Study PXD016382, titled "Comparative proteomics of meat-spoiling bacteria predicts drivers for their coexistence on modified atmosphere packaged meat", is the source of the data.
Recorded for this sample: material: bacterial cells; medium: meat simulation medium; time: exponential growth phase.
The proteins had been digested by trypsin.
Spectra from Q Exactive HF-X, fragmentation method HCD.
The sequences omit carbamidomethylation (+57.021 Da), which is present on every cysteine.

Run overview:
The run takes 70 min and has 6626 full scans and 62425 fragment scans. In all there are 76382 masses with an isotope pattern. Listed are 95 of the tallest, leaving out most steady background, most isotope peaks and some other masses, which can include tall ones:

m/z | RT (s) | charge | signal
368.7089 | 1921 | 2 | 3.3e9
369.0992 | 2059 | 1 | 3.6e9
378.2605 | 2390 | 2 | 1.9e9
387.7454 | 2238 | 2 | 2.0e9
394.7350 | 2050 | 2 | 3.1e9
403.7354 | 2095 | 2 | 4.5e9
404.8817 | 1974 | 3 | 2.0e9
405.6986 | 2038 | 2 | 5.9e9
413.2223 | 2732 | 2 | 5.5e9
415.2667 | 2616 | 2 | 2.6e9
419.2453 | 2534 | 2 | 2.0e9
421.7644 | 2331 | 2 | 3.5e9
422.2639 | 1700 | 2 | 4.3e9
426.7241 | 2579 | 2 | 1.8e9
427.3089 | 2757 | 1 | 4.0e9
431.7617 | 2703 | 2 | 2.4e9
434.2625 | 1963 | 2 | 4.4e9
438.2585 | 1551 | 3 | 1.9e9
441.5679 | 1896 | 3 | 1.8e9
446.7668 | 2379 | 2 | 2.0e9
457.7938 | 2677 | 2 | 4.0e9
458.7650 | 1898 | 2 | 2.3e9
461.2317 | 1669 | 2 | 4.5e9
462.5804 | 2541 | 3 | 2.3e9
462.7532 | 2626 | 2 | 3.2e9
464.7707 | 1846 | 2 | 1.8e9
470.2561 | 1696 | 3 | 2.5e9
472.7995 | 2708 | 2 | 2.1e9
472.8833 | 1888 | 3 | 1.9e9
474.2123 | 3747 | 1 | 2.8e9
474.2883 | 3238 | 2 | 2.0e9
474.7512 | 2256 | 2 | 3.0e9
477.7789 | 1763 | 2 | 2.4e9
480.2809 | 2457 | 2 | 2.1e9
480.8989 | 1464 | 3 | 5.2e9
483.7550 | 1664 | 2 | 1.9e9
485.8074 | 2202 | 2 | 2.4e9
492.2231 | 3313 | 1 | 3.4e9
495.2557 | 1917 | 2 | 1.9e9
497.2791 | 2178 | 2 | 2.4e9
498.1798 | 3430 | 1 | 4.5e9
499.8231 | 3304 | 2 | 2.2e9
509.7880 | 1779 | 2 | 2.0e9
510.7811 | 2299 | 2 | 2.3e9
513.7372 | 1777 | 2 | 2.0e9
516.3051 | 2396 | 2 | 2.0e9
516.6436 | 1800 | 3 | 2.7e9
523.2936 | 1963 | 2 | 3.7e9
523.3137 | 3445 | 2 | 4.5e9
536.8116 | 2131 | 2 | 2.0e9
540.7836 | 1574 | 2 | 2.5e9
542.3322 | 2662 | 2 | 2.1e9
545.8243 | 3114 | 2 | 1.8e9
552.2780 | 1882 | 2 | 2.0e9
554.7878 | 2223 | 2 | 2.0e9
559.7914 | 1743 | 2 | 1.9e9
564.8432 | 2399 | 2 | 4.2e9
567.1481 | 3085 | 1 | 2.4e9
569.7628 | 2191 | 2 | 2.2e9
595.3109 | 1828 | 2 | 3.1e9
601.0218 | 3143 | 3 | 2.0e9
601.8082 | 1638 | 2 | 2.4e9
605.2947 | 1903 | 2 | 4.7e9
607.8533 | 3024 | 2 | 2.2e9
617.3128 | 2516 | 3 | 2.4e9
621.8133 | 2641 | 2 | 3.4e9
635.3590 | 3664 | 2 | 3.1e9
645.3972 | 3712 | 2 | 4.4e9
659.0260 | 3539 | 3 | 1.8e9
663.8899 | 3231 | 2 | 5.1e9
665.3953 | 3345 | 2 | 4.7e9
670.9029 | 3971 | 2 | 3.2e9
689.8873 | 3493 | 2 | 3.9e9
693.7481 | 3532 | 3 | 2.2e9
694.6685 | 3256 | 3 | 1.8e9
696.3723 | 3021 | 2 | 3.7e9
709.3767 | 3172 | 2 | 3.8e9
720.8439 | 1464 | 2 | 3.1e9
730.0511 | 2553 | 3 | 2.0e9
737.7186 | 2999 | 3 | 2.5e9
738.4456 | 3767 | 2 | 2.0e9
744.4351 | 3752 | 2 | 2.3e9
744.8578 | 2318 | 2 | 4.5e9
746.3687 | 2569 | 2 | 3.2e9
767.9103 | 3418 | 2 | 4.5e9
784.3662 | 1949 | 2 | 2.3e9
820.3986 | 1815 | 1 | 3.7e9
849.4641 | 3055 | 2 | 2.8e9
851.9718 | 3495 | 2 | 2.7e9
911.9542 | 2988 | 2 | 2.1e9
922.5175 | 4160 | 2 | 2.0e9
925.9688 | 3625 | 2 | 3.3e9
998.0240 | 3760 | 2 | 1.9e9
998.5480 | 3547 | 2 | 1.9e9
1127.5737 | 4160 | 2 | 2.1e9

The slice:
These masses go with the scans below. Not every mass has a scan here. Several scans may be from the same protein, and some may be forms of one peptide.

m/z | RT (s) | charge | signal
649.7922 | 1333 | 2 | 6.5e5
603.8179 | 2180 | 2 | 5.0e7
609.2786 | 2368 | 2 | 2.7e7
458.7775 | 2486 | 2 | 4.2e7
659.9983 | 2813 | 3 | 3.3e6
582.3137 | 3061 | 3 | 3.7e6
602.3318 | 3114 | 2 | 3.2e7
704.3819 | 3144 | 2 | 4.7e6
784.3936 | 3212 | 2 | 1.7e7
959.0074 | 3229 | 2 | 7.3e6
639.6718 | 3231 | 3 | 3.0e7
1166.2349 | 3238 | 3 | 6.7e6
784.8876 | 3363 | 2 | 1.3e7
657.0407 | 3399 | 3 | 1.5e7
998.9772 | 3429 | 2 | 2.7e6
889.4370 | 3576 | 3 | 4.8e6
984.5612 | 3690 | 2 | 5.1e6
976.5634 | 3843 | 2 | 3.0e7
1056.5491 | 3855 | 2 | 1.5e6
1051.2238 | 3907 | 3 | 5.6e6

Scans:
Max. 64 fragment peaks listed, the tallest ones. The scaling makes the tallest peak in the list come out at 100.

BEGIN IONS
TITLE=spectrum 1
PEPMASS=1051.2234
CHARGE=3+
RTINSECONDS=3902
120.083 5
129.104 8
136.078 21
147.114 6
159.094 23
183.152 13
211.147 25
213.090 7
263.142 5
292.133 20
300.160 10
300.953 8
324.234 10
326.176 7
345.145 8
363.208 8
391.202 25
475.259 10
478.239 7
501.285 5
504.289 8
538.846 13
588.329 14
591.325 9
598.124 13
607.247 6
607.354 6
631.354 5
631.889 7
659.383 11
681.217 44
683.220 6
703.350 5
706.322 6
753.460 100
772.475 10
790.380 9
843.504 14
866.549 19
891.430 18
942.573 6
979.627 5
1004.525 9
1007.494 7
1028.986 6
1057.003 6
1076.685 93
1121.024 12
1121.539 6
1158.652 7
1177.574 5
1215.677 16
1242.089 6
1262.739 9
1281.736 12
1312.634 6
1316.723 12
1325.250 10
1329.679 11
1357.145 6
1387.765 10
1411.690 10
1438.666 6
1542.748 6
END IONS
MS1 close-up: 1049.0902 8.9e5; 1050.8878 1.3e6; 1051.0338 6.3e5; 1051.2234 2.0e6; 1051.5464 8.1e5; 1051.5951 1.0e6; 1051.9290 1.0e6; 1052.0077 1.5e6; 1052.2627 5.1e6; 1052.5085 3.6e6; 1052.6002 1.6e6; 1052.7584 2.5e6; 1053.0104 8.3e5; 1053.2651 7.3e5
Putative peptide: SGEAFDVSYDKLVMTTGSWPIIPPIEGIK picked at isotope +1 (highly likely, 90%)
Source protein: FAD-dependent oxidoreductase (RAK27_07505, A0AAW9JV79)
Marked peaks: 120.08: immonium F | 129.10: y1-18 | 136.08: immonium Y | 147.11: y1 | 159.09: immonium W | 300.16: internal-IEG | 324.23: internal-PII | 345.15: b4 | 538.85: y10^2 | 607.25: b6 | 607.35: internal-PPIEGI | 631.89: y11^2 | 753.46: y7 | 866.55: y8 | 979.63: y9 | 1028.99: b19-18^2 | 1076.69: y10 | 1312.63: b12 | 1411.69: b13 | 1542.75: b14

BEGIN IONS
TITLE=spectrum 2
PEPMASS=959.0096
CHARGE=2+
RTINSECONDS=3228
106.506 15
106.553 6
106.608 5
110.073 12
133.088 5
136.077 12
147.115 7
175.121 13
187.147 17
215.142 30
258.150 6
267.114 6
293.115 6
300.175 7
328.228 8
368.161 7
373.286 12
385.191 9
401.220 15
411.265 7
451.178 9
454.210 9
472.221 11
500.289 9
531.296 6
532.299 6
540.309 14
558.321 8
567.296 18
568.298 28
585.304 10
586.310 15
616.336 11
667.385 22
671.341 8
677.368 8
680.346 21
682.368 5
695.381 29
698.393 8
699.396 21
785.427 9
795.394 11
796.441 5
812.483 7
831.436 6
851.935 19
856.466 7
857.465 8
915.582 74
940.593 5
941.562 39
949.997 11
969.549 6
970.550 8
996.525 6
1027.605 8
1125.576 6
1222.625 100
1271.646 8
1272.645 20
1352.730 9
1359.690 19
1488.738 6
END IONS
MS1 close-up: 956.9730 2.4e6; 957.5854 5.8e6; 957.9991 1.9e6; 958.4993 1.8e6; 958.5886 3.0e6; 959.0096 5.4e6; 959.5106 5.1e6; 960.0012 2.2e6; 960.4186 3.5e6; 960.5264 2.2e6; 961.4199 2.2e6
Putative peptide: TILTEHPEAEVFVFER (almost certain, 99%)
Source protein: FAD-dependent oxidoreductase (RAK27_07505, A0AAW9JV79)
Marked peaks: 110.07: immonium H | 175.12: y1 | 187.15: a2 | 215.14: b2 | 267.11: internal-EH | 328.23: b3 | 368.16: internal-TEH | 411.27: b4-18 | 532.30: y4-18 | 540.31: b5-18 | 558.32: b5 | 667.39: a6 | 671.34: y11-18^2 | 677.37: b6-18 | 680.35: y11^2 | 695.38: b6 | 795.39: y13^2 | 796.44: y6 | 851.94: y14^2 | 950.00: p-18^2 | 996.53: y8 | 1125.58: y9 | 1222.63: y10 | 1359.69: y11 | 1488.74: y12

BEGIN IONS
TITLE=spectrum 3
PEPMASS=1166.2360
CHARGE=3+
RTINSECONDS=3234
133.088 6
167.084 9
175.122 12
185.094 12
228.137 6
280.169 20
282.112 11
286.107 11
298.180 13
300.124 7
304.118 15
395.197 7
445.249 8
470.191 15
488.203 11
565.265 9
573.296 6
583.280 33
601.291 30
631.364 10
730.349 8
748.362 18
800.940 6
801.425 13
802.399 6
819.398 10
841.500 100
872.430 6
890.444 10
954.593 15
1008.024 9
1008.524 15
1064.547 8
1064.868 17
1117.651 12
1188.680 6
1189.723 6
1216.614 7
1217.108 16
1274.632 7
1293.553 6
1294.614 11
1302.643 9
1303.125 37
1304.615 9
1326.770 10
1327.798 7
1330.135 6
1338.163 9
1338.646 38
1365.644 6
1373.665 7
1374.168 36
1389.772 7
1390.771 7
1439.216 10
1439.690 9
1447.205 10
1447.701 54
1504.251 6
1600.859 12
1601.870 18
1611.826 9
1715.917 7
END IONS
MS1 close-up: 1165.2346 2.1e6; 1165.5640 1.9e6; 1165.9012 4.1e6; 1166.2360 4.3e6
Putative peptide: TSDEAIFAAGDSCAVHYNPTGGSAYIPLATNAVR (about even, 60%)
Source protein: a variant or close relative of FAD-dependent oxidoreductase (RAK27_07505, A0AAW9JV79), if the peptide is right
Marked peaks: 175.12: y1 | 286.11: b3-18 | 304.12: b3 | 631.36: y6 | 841.50: y8 | 954.59: y9 | 1117.65: y10 | 1188.68: y11 | 1389.77: y14 | 1390.77: y14 M+1

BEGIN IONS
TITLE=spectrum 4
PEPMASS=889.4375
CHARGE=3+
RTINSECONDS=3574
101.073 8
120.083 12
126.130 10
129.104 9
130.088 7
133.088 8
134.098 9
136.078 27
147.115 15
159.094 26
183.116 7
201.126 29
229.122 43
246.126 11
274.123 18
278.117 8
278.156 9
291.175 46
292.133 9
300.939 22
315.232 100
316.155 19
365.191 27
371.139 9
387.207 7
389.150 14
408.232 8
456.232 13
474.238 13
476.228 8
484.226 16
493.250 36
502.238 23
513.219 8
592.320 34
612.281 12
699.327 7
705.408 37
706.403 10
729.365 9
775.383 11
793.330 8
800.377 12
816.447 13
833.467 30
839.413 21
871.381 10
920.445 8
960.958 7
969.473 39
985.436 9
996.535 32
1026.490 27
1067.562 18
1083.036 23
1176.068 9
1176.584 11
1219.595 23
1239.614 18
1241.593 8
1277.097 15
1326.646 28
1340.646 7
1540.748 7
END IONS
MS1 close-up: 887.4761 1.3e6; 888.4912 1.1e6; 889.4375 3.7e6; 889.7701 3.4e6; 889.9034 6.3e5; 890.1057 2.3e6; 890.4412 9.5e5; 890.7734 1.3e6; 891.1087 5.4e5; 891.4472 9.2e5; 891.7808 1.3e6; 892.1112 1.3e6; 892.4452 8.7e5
Putative peptide: IDSWLNPYHDVSGDAYQLVQSMK (almost certain, 99%)
Source protein: FtsW/RodA/SpoVE family cell cycle protein (RAK27_00470, A0AAW9JTW2)
Marked peaks: 101.07: immonium Q | 129.10: y1-18 | 130.09: y1-17 | 136.08: immonium Y | 147.12: y1 | 159.09: immonium W | 201.13: a2 | 229.12: b2 | 246.13: internal-SW-28 | 274.12: internal-SW | 278.16: y2 | 292.13: internal-YQ | 316.16: b3 | 365.19: y3 | 371.14: internal-DSW-18 | 387.21: internal-SWL | 389.15: internal-DSW | 408.23: y7-18^2 | 474.24: a4 | 476.23: y4-17 | 484.23: b4-18 | 493.25: y4 | 502.24: b4 | 513.22: internal-PYHD | 592.32: y5 | 612.28: b10-18^2 | 705.41: y6 | 729.37: b6 | 800.38: b14^2 | 816.45: y7-17 | 833.47: y7 | 839.41: y15^2 | 960.96: y17-17^2 | 969.47: y17^2 | 996.54: y8 | 1026.49: y18^2 | 1067.56: y9 | 1083.04: y19^2 | 1176.07: y20^2 | 1219.60: y21^2 | 1239.61: y11 | 1241.59: b10 | 1277.10: y22^2 | 1326.65: y12 | 1340.65: b11 | 1540.75: y14

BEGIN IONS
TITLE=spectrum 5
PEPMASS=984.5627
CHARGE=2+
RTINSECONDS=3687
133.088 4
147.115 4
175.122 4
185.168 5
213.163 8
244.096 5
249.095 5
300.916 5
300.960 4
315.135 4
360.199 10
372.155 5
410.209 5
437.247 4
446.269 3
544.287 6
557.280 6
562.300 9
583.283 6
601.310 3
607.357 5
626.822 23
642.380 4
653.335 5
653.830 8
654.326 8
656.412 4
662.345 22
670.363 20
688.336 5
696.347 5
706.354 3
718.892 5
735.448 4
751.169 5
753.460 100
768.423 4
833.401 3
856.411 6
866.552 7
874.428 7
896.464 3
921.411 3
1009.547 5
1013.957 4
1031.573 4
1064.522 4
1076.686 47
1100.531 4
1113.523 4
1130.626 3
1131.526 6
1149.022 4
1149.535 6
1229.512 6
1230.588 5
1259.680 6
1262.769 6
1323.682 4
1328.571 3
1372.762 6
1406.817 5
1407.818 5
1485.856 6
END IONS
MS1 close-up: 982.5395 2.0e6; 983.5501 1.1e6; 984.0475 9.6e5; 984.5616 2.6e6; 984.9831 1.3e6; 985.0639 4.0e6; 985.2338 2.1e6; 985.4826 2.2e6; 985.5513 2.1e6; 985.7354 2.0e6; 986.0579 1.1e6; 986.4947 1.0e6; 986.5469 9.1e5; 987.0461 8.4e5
Putative peptide: LVM[Oxidation]TTGSWPIIPPIEGIK (highly likely, 90%)
Source protein: FAD-dependent oxidoreductase (RAK27_07505, A0AAW9JV79)
Marked peaks: 147.12: y1 | 185.17: a2 | 213.16: b2 | 249.10: internal-M[Oxidation]T | 360.20: b3 | 437.25: internal-PPIE | 446.27: y4 | 544.29: b5-18 | 562.30: b5 | 601.31: b6-18 | 607.36: internal-PPIEGI | 656.41: y6 | 688.34: b7-18 | 706.35: b7 | 735.45: y7-18 | 753.46: y7 | 866.55: y8 | 874.43: b8-18 | 1076.69: y10 | 1262.77: y11 | 1406.82: y13 | 1407.82: y13 M+1

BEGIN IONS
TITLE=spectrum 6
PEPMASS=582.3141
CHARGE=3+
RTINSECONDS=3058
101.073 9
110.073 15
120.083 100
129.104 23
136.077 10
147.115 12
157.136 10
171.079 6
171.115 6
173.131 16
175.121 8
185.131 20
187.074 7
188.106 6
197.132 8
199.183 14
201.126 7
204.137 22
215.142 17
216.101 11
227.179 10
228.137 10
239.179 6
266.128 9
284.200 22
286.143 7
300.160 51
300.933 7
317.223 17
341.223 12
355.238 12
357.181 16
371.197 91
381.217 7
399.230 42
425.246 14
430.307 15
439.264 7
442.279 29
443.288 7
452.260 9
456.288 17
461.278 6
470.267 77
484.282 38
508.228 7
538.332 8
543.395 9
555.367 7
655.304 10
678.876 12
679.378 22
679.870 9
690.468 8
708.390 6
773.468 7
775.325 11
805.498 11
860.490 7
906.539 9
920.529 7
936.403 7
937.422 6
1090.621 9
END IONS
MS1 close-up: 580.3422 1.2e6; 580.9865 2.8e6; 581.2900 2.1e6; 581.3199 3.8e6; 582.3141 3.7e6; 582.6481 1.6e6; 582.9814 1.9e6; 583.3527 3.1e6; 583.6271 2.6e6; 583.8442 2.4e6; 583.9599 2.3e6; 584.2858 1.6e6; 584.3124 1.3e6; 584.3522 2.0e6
Putative peptide: FNQHQPSTDFLLLGK (almost certain, 99%)
Source protein: FtsW/RodA/SpoVE family cell cycle protein (RAK27_00470, A0AAW9JTW2)
Marked peaks: 101.07: immonium Q | 110.07: immonium H | 120.08: immonium F | 129.10: y1-18 | 147.12: y1 | 204.14: y2 | 284.20: internal-LLG | 286.14: internal-PST | 317.22: y3 | 430.31: y4 | 543.40: y5 | 655.30: b5 | 690.47: y6 | 805.50: y7 | 906.54: y8 | 1090.62: y10

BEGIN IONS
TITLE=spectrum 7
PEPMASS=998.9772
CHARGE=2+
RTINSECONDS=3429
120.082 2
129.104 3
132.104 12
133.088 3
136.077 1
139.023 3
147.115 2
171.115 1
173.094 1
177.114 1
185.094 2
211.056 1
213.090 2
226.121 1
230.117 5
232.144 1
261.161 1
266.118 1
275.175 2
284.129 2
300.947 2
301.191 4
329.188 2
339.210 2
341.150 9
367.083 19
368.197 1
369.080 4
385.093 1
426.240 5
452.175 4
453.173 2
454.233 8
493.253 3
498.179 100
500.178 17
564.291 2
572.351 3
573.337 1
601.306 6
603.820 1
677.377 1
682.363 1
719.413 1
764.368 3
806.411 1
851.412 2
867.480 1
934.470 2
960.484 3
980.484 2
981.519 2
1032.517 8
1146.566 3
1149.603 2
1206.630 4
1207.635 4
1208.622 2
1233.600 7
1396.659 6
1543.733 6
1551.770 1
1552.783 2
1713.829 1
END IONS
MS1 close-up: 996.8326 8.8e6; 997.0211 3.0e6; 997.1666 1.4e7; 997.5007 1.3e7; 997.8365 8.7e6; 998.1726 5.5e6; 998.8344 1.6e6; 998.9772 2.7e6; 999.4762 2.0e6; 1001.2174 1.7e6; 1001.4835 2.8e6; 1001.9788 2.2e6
Putative peptide: DPAGLFYSNPEELASMGAK (highly likely, 90%)
Source protein: FAD-dependent oxidoreductase (RAK27_07505, A0AAW9JV79)
Marked peaks: 120.08: immonium F | 129.10: y1-18 | 136.08: immonium Y | 147.12: y1 | 185.09: a2 | 213.09: b2 | 226.12: internal-PAG | 266.12: b3-18 | 275.18: y3 | 284.13: b3 | 339.21: internal-PAGL | 341.15: b4 | 426.24: a5 | 454.23: b5 | 493.25: y5 | 564.29: y6 | 601.31: b6 | 677.38: y7 | 764.37: b7 | 806.41: y8 | 851.41: b8 | 1032.52: y10 | 1146.57: y11 | 1233.60: y12 | 1396.66: y13 | 1543.73: y14 | 1713.83: y16

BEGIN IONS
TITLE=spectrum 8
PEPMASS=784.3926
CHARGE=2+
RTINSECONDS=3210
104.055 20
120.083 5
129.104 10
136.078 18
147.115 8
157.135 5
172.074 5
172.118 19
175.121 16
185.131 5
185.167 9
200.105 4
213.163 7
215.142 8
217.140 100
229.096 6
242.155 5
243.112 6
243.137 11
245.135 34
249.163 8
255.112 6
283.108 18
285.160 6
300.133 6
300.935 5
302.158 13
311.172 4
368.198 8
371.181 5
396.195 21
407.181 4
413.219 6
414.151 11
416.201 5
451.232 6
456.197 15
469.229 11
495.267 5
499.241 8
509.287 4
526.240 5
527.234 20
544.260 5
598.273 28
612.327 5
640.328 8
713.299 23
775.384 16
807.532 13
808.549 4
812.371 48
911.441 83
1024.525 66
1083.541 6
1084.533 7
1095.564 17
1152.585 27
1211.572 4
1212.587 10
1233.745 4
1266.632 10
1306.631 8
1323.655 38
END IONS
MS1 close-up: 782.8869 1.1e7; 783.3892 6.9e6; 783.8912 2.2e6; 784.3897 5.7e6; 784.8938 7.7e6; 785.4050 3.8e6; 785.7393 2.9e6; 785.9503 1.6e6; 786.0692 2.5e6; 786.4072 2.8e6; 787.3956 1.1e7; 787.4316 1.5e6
Putative peptide: MLGNGAIVVDEYMR (almost certain, 99%)
Source protein: FAD-dependent oxidoreductase (RAK27_07505, A0AAW9JV79)
Marked peaks: 104.06: immonium M | 136.08: immonium Y | 157.14: internal-AI-28 | 172.07: internal-GN | 175.12: y1 | 185.13: internal-AI | 185.17: internal-IV-28 | 213.16: internal-IV | 217.14: a2 | 229.10: internal-GNG | 242.16: internal-GAI | 243.11: internal-NGA | 245.14: b2 | 285.16: internal-LGN | 300.13: internal-GNGA | 302.16: b3 | 416.20: b4 | 456.20: b5-17 | 469.23: y3 | 527.23: b6-17 | 544.26: b6 | 598.27: y4 | 713.30: y5 | 775.38: p-18^2 | 812.37: y6 | 911.44: y7 | 1024.53: y8 | 1095.56: y9 | 1152.59: y10 | 1266.63: y11 | 1306.63: y12-17 | 1323.66: y12

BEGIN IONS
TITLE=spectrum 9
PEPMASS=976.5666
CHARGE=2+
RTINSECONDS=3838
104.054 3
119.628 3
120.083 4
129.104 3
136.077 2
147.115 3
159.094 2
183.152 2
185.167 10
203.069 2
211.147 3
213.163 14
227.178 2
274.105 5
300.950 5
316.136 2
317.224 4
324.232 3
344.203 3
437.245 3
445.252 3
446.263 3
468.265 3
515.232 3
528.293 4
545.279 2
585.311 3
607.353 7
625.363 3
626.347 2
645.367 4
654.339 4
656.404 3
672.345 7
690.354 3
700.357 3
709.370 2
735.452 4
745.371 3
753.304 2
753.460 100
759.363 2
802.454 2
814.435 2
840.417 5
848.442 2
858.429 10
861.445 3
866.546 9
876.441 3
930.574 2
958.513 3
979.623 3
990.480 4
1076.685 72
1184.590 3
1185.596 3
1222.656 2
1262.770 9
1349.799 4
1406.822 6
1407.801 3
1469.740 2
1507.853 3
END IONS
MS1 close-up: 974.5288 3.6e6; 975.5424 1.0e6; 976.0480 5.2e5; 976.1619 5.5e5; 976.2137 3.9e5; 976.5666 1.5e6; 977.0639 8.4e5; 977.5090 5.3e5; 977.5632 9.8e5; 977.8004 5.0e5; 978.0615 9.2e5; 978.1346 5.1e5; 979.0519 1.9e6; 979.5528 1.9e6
Relative to scan 5, this peptide measures about 15.99 Da lighter. Shared peaks include that scan's y1, y4, y6, y7, y8, y10, y11 and y13. Moved by the same mass: that scan's b3 to 344.20, b7 to 690.35.
Putative peptide: LVMTTGSWPIIPPIEGIK (almost certain, 99%)
Source protein: FAD-dependent oxidoreductase (RAK27_07505, A0AAW9JV79)
Marked peaks: 104.05: immonium M | 129.10: y1-18 | 147.12: y1 | 159.09: immonium W | 183.15: internal-PI-28 | 185.17: a2 | 211.15: internal-PI | 213.16: b2 | 227.18: internal-II | 317.22: y3 | 324.23: internal-PII | 344.20: b3 | 437.25: internal-PPIE | 445.25: b4 | 446.26: y4 | 528.29: b5-18 | 585.31: b6-18 | 607.35: internal-PPIEGI | 656.40: y6 | 672.35: b7-18 | 690.35: b7 | 735.45: y7-18 | 753.46: y7 | 848.44: a8 | 858.43: b8-18 | 866.55: y8 | 876.44: b8 | 979.62: y9 | 1076.69: y10 | 1262.77: y11 | 1349.80: y12 | 1406.82: y13 | 1507.85: y14

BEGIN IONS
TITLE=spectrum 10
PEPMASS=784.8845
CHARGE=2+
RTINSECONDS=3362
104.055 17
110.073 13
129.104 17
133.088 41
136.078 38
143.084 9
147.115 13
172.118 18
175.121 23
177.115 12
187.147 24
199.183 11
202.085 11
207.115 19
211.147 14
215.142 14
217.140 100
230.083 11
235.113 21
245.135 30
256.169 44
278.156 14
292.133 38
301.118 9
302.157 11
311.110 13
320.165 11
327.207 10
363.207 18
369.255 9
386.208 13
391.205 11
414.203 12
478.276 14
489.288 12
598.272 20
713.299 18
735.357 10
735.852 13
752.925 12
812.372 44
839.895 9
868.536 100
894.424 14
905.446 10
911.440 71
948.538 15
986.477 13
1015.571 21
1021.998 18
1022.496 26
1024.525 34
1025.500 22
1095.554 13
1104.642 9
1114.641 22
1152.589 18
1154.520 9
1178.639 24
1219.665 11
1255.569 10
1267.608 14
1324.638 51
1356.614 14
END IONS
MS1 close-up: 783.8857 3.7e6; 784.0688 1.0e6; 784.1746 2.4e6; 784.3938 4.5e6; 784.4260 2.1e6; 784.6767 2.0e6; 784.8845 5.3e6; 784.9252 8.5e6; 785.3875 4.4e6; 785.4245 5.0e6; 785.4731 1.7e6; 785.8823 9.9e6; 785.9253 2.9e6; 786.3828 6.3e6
Against scan 8, the neutral mass is about 0.98 Da heavier. Recurring here: that scan's y1, y4, y5, y6, y7, y8, y9 and y10. Moved by the same mass: scan 8's y11 to 1267.61, y12 to 1324.64.
Putative peptide: MLGN[Deamidated]GAIVVDEYMR (almost certain, 99%)
Source protein: FAD-dependent oxidoreductase (RAK27_07505, A0AAW9JV79)
Marked peaks: 104.06: immonium M | 136.08: immonium Y | 175.12: y1 | 217.14: a2 | 245.14: b2 | 301.12: internal-GN[Deamidated]GA | 302.16: b3 | 598.27: y4 | 713.30: y5 | 812.37: y6 | 911.44: y7 | 1024.53: y8 | 1095.55: y9 | 1152.59: y10 | 1267.61: y11 | 1324.64: y12

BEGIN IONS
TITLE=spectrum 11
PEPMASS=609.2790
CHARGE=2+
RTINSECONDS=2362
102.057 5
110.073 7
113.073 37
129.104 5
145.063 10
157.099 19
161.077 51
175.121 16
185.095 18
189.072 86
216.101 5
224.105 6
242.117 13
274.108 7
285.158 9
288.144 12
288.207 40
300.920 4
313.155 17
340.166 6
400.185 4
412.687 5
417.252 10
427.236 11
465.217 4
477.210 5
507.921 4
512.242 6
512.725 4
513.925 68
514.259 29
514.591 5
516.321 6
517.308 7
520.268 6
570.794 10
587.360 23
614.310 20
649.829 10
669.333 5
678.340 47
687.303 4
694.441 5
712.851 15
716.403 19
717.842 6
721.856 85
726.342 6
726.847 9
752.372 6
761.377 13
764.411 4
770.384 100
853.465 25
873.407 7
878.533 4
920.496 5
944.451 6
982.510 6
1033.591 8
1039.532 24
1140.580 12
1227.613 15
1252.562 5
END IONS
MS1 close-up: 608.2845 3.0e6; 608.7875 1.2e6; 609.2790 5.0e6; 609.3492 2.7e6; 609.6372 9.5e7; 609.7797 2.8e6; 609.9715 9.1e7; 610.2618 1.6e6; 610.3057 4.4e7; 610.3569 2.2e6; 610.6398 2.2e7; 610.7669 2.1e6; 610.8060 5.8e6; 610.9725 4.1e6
Putative peptide: SGEAFDVSYDK (highly likely, 90%)
Source protein: FAD-dependent oxidoreductase (RAK27_07505, A0AAW9JV79)
Marked peaks: 102.06: immonium E | 129.10: y1-18 | 145.06: b2 | 274.11: b3 | 512.24: y4 | 726.34: y6 | 873.41: y7 | 944.45: y8
Probably mixed in: GMVPSGASTGEHEAVELR (3+, m/z 609.64): 175.12: y1 | 189.07: b2 | 288.14: b3 | 288.21: y2 | 417.25: y3 | 516.32: y4 | 587.36: y5 | 716.40: y6 | 853.47: y7 | 982.51: y8 | 1039.53: y9 | 1140.58: y10 | 1227.61: y11

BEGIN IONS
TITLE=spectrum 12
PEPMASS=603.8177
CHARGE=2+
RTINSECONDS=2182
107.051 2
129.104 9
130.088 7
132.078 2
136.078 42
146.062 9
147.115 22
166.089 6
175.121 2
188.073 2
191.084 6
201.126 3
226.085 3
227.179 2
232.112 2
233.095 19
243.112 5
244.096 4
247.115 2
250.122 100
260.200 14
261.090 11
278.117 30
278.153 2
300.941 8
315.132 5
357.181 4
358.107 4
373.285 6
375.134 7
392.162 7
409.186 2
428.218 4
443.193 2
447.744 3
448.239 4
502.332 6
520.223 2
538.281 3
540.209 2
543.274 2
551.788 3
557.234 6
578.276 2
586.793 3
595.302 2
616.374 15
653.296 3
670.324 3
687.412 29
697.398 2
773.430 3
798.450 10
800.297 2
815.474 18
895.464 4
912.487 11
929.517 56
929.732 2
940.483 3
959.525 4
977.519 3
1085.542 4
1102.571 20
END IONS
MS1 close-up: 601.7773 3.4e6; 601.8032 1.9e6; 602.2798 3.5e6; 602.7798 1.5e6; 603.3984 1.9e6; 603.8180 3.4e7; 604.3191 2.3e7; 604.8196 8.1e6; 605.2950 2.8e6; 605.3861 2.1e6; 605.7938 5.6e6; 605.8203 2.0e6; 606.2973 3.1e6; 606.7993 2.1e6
Putative peptide: NYNQANEIIK (almost certain, 99%)
Source protein: FAD-dependent oxidoreductase (RAK27_07505, A0AAW9JV79)
Marked peaks: 129.10: y1-18 | 130.09: y1-17 | 136.08: immonium Y | 147.12: y1 | 226.09: internal-NE-18 | 227.18: internal-II | 243.11: internal-NQ | 244.10: internal-NE | 250.12: a2 | 260.20: y2 | 261.09: b2-17 | 278.12: b2 | 315.13: internal-ANE | 357.18: internal-NEI | 373.29: y3 | 375.13: b3-17 | 392.16: b3 | 428.22: internal-ANEI | 443.19: internal-QANE | 502.33: y4 | 520.22: b4 | 538.28: y9-17^2 | 595.30: p-17^2 | 616.37: y5 | 687.41: y6 | 798.45: y7-17 | 815.47: y7 | 912.49: y8-17 | 929.52: y8

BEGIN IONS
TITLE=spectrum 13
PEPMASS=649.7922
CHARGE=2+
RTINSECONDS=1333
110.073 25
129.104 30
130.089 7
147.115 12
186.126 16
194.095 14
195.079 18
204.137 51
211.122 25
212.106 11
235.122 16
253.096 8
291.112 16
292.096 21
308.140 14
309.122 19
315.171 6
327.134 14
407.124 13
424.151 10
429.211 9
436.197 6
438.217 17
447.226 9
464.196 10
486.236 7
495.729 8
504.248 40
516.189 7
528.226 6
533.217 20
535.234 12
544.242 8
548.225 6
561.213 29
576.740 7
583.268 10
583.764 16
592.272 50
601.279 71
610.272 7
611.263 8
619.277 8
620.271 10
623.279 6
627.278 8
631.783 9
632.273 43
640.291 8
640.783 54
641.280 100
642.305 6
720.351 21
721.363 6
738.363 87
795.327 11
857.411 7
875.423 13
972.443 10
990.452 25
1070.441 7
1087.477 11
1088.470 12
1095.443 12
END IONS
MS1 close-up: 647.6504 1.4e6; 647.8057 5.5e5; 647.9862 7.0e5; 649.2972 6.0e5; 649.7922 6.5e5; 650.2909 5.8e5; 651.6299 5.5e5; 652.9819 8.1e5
Putative peptide: YYHWQMENK (more likely than not, 75%)
Source protein: histidine kinase (BTBSAS_50120, A0A291BXA9, Brochothrix thermosphacta), if the peptide is right
Marked peaks: 110.07: immonium H | 129.10: y1-18 | 130.09: y1-17 | 147.12: y1 | 309.12: b2-18 | 327.13: b2 | 436.20: a3 | 464.20: b3 | 576.74: b8^2 | 632.27: b4-18 | 640.78: p-18^2 | 641.28: p-17^2 | 972.44: y7

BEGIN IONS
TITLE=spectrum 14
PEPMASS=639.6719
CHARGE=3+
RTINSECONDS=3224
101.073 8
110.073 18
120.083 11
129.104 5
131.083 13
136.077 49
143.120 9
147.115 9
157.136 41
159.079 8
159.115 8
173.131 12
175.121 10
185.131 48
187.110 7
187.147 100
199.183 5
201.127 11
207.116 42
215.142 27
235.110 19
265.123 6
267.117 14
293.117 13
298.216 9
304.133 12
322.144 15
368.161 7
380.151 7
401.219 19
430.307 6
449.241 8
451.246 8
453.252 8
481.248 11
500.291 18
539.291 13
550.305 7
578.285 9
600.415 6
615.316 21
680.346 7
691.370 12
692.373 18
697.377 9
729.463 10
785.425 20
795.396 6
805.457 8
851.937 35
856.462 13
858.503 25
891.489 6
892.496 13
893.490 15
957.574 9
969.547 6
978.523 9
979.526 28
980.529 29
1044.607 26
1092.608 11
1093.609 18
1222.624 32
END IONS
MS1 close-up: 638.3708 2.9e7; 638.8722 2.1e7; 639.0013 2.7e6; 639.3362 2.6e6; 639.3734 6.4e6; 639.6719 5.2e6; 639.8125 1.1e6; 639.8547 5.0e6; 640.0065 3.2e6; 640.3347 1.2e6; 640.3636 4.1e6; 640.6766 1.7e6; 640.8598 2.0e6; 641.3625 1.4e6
The same neutral mass as scan 2, at another charge and at about the same time. Shared peaks include that scan's b2, y1, y10, y11^2, y13^2 and y14^2.
Putative peptide: TILTEHPEAEVFVFER (highly likely, 90%)
Source protein: FAD-dependent oxidoreductase (RAK27_07505, A0AAW9JV79)
Marked peaks: 110.07: immonium H | 120.08: immonium F | 175.12: y1 | 187.15: a2 | 215.14: b2 | 368.16: internal-TEH | 481.25: internal-LTEH | 550.31: y4 | 680.35: y11^2 | 697.38: y5 | 795.40: y13^2 | 851.94: y14^2 | 978.52: y8-18 | 1222.62: y10
Probably mixed in: AYSVEEAVALVK (2+, m/z 639.86): 147.12: y1 | 235.11: b2 | 322.14: b3 | 430.31: y4 | 600.42: y6 | 729.46: y7 | 858.50: y8 | 957.57: y9 | 1044.61: y10

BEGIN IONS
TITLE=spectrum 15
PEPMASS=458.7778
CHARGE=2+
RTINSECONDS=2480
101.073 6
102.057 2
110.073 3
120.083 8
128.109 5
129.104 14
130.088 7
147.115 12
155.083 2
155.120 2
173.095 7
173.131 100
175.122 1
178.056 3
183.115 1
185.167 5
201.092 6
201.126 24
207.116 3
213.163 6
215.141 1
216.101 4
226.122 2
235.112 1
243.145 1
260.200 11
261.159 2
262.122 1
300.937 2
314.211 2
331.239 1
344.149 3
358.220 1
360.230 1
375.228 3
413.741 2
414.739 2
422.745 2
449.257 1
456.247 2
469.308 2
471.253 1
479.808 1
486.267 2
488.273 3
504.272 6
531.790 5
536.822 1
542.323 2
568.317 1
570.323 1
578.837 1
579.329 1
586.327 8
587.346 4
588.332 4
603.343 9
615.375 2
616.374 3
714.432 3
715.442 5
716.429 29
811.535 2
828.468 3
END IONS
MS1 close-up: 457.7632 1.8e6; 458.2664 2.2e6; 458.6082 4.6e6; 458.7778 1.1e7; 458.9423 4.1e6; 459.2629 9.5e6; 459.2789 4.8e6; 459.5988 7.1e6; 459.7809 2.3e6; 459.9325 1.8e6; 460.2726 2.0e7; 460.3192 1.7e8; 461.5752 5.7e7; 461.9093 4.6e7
Putative peptide: TVLVEDIK (almost certain, 99%)
Source protein: FAD-dependent oxidoreductase (RAK27_07505, A0AAW9JV79)
Marked peaks: 102.06: immonium E | 129.10: y1-18 | 130.09: y1-17 | 147.12: y1 | 173.13: a2 | 183.12: b2-18 | 185.17: internal-VL-28 | 201.13: b2 | 213.16: internal-VL | 260.20: y2 | 314.21: b3 | 344.15: internal-VED | 375.23: y3 | 486.27: y4-18 | 504.27: y4 | 542.32: b5 | 603.34: y5 | 716.43: y6

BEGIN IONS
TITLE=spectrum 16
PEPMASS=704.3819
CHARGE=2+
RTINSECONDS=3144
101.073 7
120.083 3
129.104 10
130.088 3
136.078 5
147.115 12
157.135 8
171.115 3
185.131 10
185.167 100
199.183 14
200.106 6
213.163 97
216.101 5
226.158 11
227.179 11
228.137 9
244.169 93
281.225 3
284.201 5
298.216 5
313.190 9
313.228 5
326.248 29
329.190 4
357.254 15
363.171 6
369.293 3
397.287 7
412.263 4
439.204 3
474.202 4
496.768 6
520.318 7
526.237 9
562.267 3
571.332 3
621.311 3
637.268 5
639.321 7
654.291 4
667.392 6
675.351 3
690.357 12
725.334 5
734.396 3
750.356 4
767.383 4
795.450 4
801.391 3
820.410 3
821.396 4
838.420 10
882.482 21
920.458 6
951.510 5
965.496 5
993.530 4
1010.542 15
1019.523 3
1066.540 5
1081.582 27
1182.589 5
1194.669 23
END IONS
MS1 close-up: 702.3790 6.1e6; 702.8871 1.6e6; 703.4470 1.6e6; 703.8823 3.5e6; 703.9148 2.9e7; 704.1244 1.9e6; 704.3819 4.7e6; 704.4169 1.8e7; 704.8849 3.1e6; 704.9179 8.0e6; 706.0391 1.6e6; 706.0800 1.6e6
Putative peptide: IGGLTFQPSEVMK picked at isotope +1 (more likely than not, 80%)
Source protein: FtsW/RodA/SpoVE family cell cycle protein (RAK27_00470, A0AAW9JTW2), if the peptide is right
Marked peaks: 101.07: immonium Q | 120.08: immonium F | 129.10: y1-18 | 130.09: y1-17 | 147.12: y1 | 171.12: b2 | 228.14: b3 | 571.33: b6-18 | 690.36: y6 | 801.39: y7-17 | 965.50: y8 | 1066.54: y9

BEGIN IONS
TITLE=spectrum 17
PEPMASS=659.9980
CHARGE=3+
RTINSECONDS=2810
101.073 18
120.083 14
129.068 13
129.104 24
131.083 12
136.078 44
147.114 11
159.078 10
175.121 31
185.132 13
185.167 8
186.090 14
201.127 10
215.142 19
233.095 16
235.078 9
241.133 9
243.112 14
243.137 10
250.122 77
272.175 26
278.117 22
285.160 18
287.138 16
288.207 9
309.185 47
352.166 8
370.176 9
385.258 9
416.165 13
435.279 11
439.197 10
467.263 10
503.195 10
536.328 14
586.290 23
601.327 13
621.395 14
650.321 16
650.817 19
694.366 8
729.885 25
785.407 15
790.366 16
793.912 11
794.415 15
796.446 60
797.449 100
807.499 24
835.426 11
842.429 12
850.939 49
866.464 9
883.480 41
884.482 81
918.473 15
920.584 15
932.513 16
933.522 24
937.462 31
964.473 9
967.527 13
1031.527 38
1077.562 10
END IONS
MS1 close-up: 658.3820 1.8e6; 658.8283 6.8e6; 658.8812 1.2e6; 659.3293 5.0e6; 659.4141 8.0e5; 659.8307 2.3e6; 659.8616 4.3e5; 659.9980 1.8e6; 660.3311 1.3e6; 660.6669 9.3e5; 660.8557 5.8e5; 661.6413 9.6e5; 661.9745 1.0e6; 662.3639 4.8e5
Putative peptide: NYNQANEIIKEAENAEK (highly likely, 90%)
Source protein: FAD-dependent oxidoreductase (RAK27_07505, A0AAW9JV79)
Marked peaks: 101.07: immonium Q | 129.10: y1-18 | 136.08: immonium Y | 147.11: y1 | 250.12: a2 | 278.12: b2 | 503.20: b4-17 | 650.32: b11-18^2 | 650.82: b11-17^2 | 694.37: y12^2 | 729.89: y13^2 | 785.41: y14-17^2 | 790.37: y7 | 793.91: y14^2 | 794.42: y14^2 M+1 | 842.43: y15-17^2 | 850.94: y15^2 | 918.47: y8
Probably mixed in: GAGTM[Oxidation]SPYTFLR (2+, m/z 658.83): 129.07: b2 | 175.12: y1 | 186.09: b3 | 287.14: b4 | 288.21: y2 | 435.28: y3 | 536.33: y4 | 796.45: y6 | 883.48: y7

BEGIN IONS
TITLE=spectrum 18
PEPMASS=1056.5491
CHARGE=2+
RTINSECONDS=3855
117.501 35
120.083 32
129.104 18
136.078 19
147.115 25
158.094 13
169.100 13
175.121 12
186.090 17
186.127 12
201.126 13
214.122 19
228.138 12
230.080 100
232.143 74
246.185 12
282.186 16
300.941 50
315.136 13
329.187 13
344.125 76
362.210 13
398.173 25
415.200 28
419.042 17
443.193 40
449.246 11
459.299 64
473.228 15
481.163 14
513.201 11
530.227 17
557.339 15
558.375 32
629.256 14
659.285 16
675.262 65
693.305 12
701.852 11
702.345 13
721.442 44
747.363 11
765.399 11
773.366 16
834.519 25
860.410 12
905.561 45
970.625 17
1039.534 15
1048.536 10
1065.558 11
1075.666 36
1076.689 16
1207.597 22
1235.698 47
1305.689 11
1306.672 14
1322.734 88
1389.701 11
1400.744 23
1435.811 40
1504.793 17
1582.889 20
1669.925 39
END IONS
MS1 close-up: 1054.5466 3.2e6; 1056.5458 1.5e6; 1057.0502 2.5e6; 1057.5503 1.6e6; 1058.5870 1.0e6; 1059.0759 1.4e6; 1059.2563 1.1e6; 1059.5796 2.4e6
Putative peptide: NDNVSFLSCGIALYVGGVVK (highly likely, 90%)
Source protein: FAD-dependent oxidoreductase (RAK27_07505, A0AAW9JV79)
Marked peaks: 120.08: immonium F | 129.10: y1-18 | 136.08: immonium Y | 147.12: y1 | 186.13: internal-NV-28 | 201.13: internal-LS | 214.12: internal-NV | 230.08: b2 | 246.19: y2 | 344.13: b3 | 415.20: a4 | 443.19: b4 | 459.30: y5 | 513.20: b5-17 | 530.23: b5 | 558.38: y6 | 659.29: b6-18 | 721.44: y7 | 834.52: y8 | 905.56: y9 | 1075.67: y11 | 1235.70: y12 | 1322.73: y13 | 1435.81: y14 | 1582.89: y15 | 1669.93: y16

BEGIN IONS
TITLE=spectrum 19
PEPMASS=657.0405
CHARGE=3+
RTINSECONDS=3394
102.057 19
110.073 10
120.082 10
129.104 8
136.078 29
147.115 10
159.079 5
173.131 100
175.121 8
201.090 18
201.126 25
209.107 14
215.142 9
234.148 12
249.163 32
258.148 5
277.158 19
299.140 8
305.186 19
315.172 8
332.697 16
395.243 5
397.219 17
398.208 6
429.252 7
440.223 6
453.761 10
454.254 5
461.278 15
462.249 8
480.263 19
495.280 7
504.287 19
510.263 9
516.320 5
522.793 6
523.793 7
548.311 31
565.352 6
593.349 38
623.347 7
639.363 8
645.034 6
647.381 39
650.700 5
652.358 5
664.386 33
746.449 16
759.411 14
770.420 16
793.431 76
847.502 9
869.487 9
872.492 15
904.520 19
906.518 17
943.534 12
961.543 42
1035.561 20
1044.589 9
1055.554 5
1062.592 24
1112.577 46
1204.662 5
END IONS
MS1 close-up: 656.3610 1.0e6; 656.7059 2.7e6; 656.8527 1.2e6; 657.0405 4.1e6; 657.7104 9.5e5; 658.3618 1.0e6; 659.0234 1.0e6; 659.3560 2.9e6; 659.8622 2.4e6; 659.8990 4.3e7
Putative peptide: unassigned

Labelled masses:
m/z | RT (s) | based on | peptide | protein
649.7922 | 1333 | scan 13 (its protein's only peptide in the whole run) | YYHWQMENK (uncertain) | histidine kinase (A0A291BXA9), if the peptide is right (rests on one peptide)
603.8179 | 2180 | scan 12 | NYNQANEIIK | FAD-dependent oxidoreductase (A0AAW9JV79)
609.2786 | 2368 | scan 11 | SGEAFDVSYDK | FAD-dependent oxidoreductase (A0AAW9JV79)
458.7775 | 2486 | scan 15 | TVLVEDIK | FAD-dependent oxidoreductase (A0AAW9JV79)
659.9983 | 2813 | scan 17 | NYNQANEIIKEAENAEK | FAD-dependent oxidoreductase (A0AAW9JV79)
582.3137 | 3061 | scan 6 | FNQHQPSTDFLLLGK | FtsW/RodA/SpoVE family cell cycle protein (A0AAW9JTW2)
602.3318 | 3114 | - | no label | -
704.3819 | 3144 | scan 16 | IGGLTFQPSEVMK picked at isotope +1 (uncertain) | FtsW/RodA/SpoVE family cell cycle protein (A0AAW9JTW2), if the peptide is right
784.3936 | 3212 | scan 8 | MLGNGAIVVDEYMR | FAD-dependent oxidoreductase (A0AAW9JV79)
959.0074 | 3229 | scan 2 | TILTEHPEAEVFVFER | FAD-dependent oxidoreductase (A0AAW9JV79)
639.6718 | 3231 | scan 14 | TILTEHPEAEVFVFER | FAD-dependent oxidoreductase (A0AAW9JV79)
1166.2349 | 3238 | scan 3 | TSDEAIFAAGDSCAVHYNPTGGSAYIPLATNAVR (uncertain) | a variant or close relative of FAD-dependent oxidoreductase (A0AAW9JV79), if the peptide is right
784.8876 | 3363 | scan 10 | MLGN[Deamidated]GAIVVDEYMR | FAD-dependent oxidoreductase (A0AAW9JV79)
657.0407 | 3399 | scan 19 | no label | -
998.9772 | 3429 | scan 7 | DPAGLFYSNPEELASMGAK | FAD-dependent oxidoreductase (A0AAW9JV79)
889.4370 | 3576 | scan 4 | IDSWLNPYHDVSGDAYQLVQSMK | FtsW/RodA/SpoVE family cell cycle protein (A0AAW9JTW2)
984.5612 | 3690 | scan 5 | LVM[Oxidation]TTGSWPIIPPIEGIK | FAD-dependent oxidoreductase (A0AAW9JV79)
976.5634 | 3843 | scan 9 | LVMTTGSWPIIPPIEGIK | FAD-dependent oxidoreductase (A0AAW9JV79)
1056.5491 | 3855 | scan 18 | NDNVSFLSCGIALYVGGVVK | FAD-dependent oxidoreductase (A0AAW9JV79)
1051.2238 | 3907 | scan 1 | SGEAFDVSYDKLVMTTGSWPIIPPIEGIK picked at isotope +1 | FAD-dependent oxidoreductase (A0AAW9JV79)

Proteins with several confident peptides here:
- Scans 1, 2, 5, 7, 8, 9, 10, 11, 12, 14, 15, 17 and 18: 10 peptides of FAD-dependent oxidoreductase (RAK27_07505, A0AAW9JV79). These scans cover residues 18-72, 88-124, 133-149 and 257-270 of its 451 residues. Scan 3 may belong here too.
- Scans 4 and 6: 2 peptides of FtsW/RodA/SpoVE family cell cycle protein (RAK27_00470, A0AAW9JTW2). These scans cover residues 156-170 and 250-272 of its 410 residues. Scan 16 may belong here too.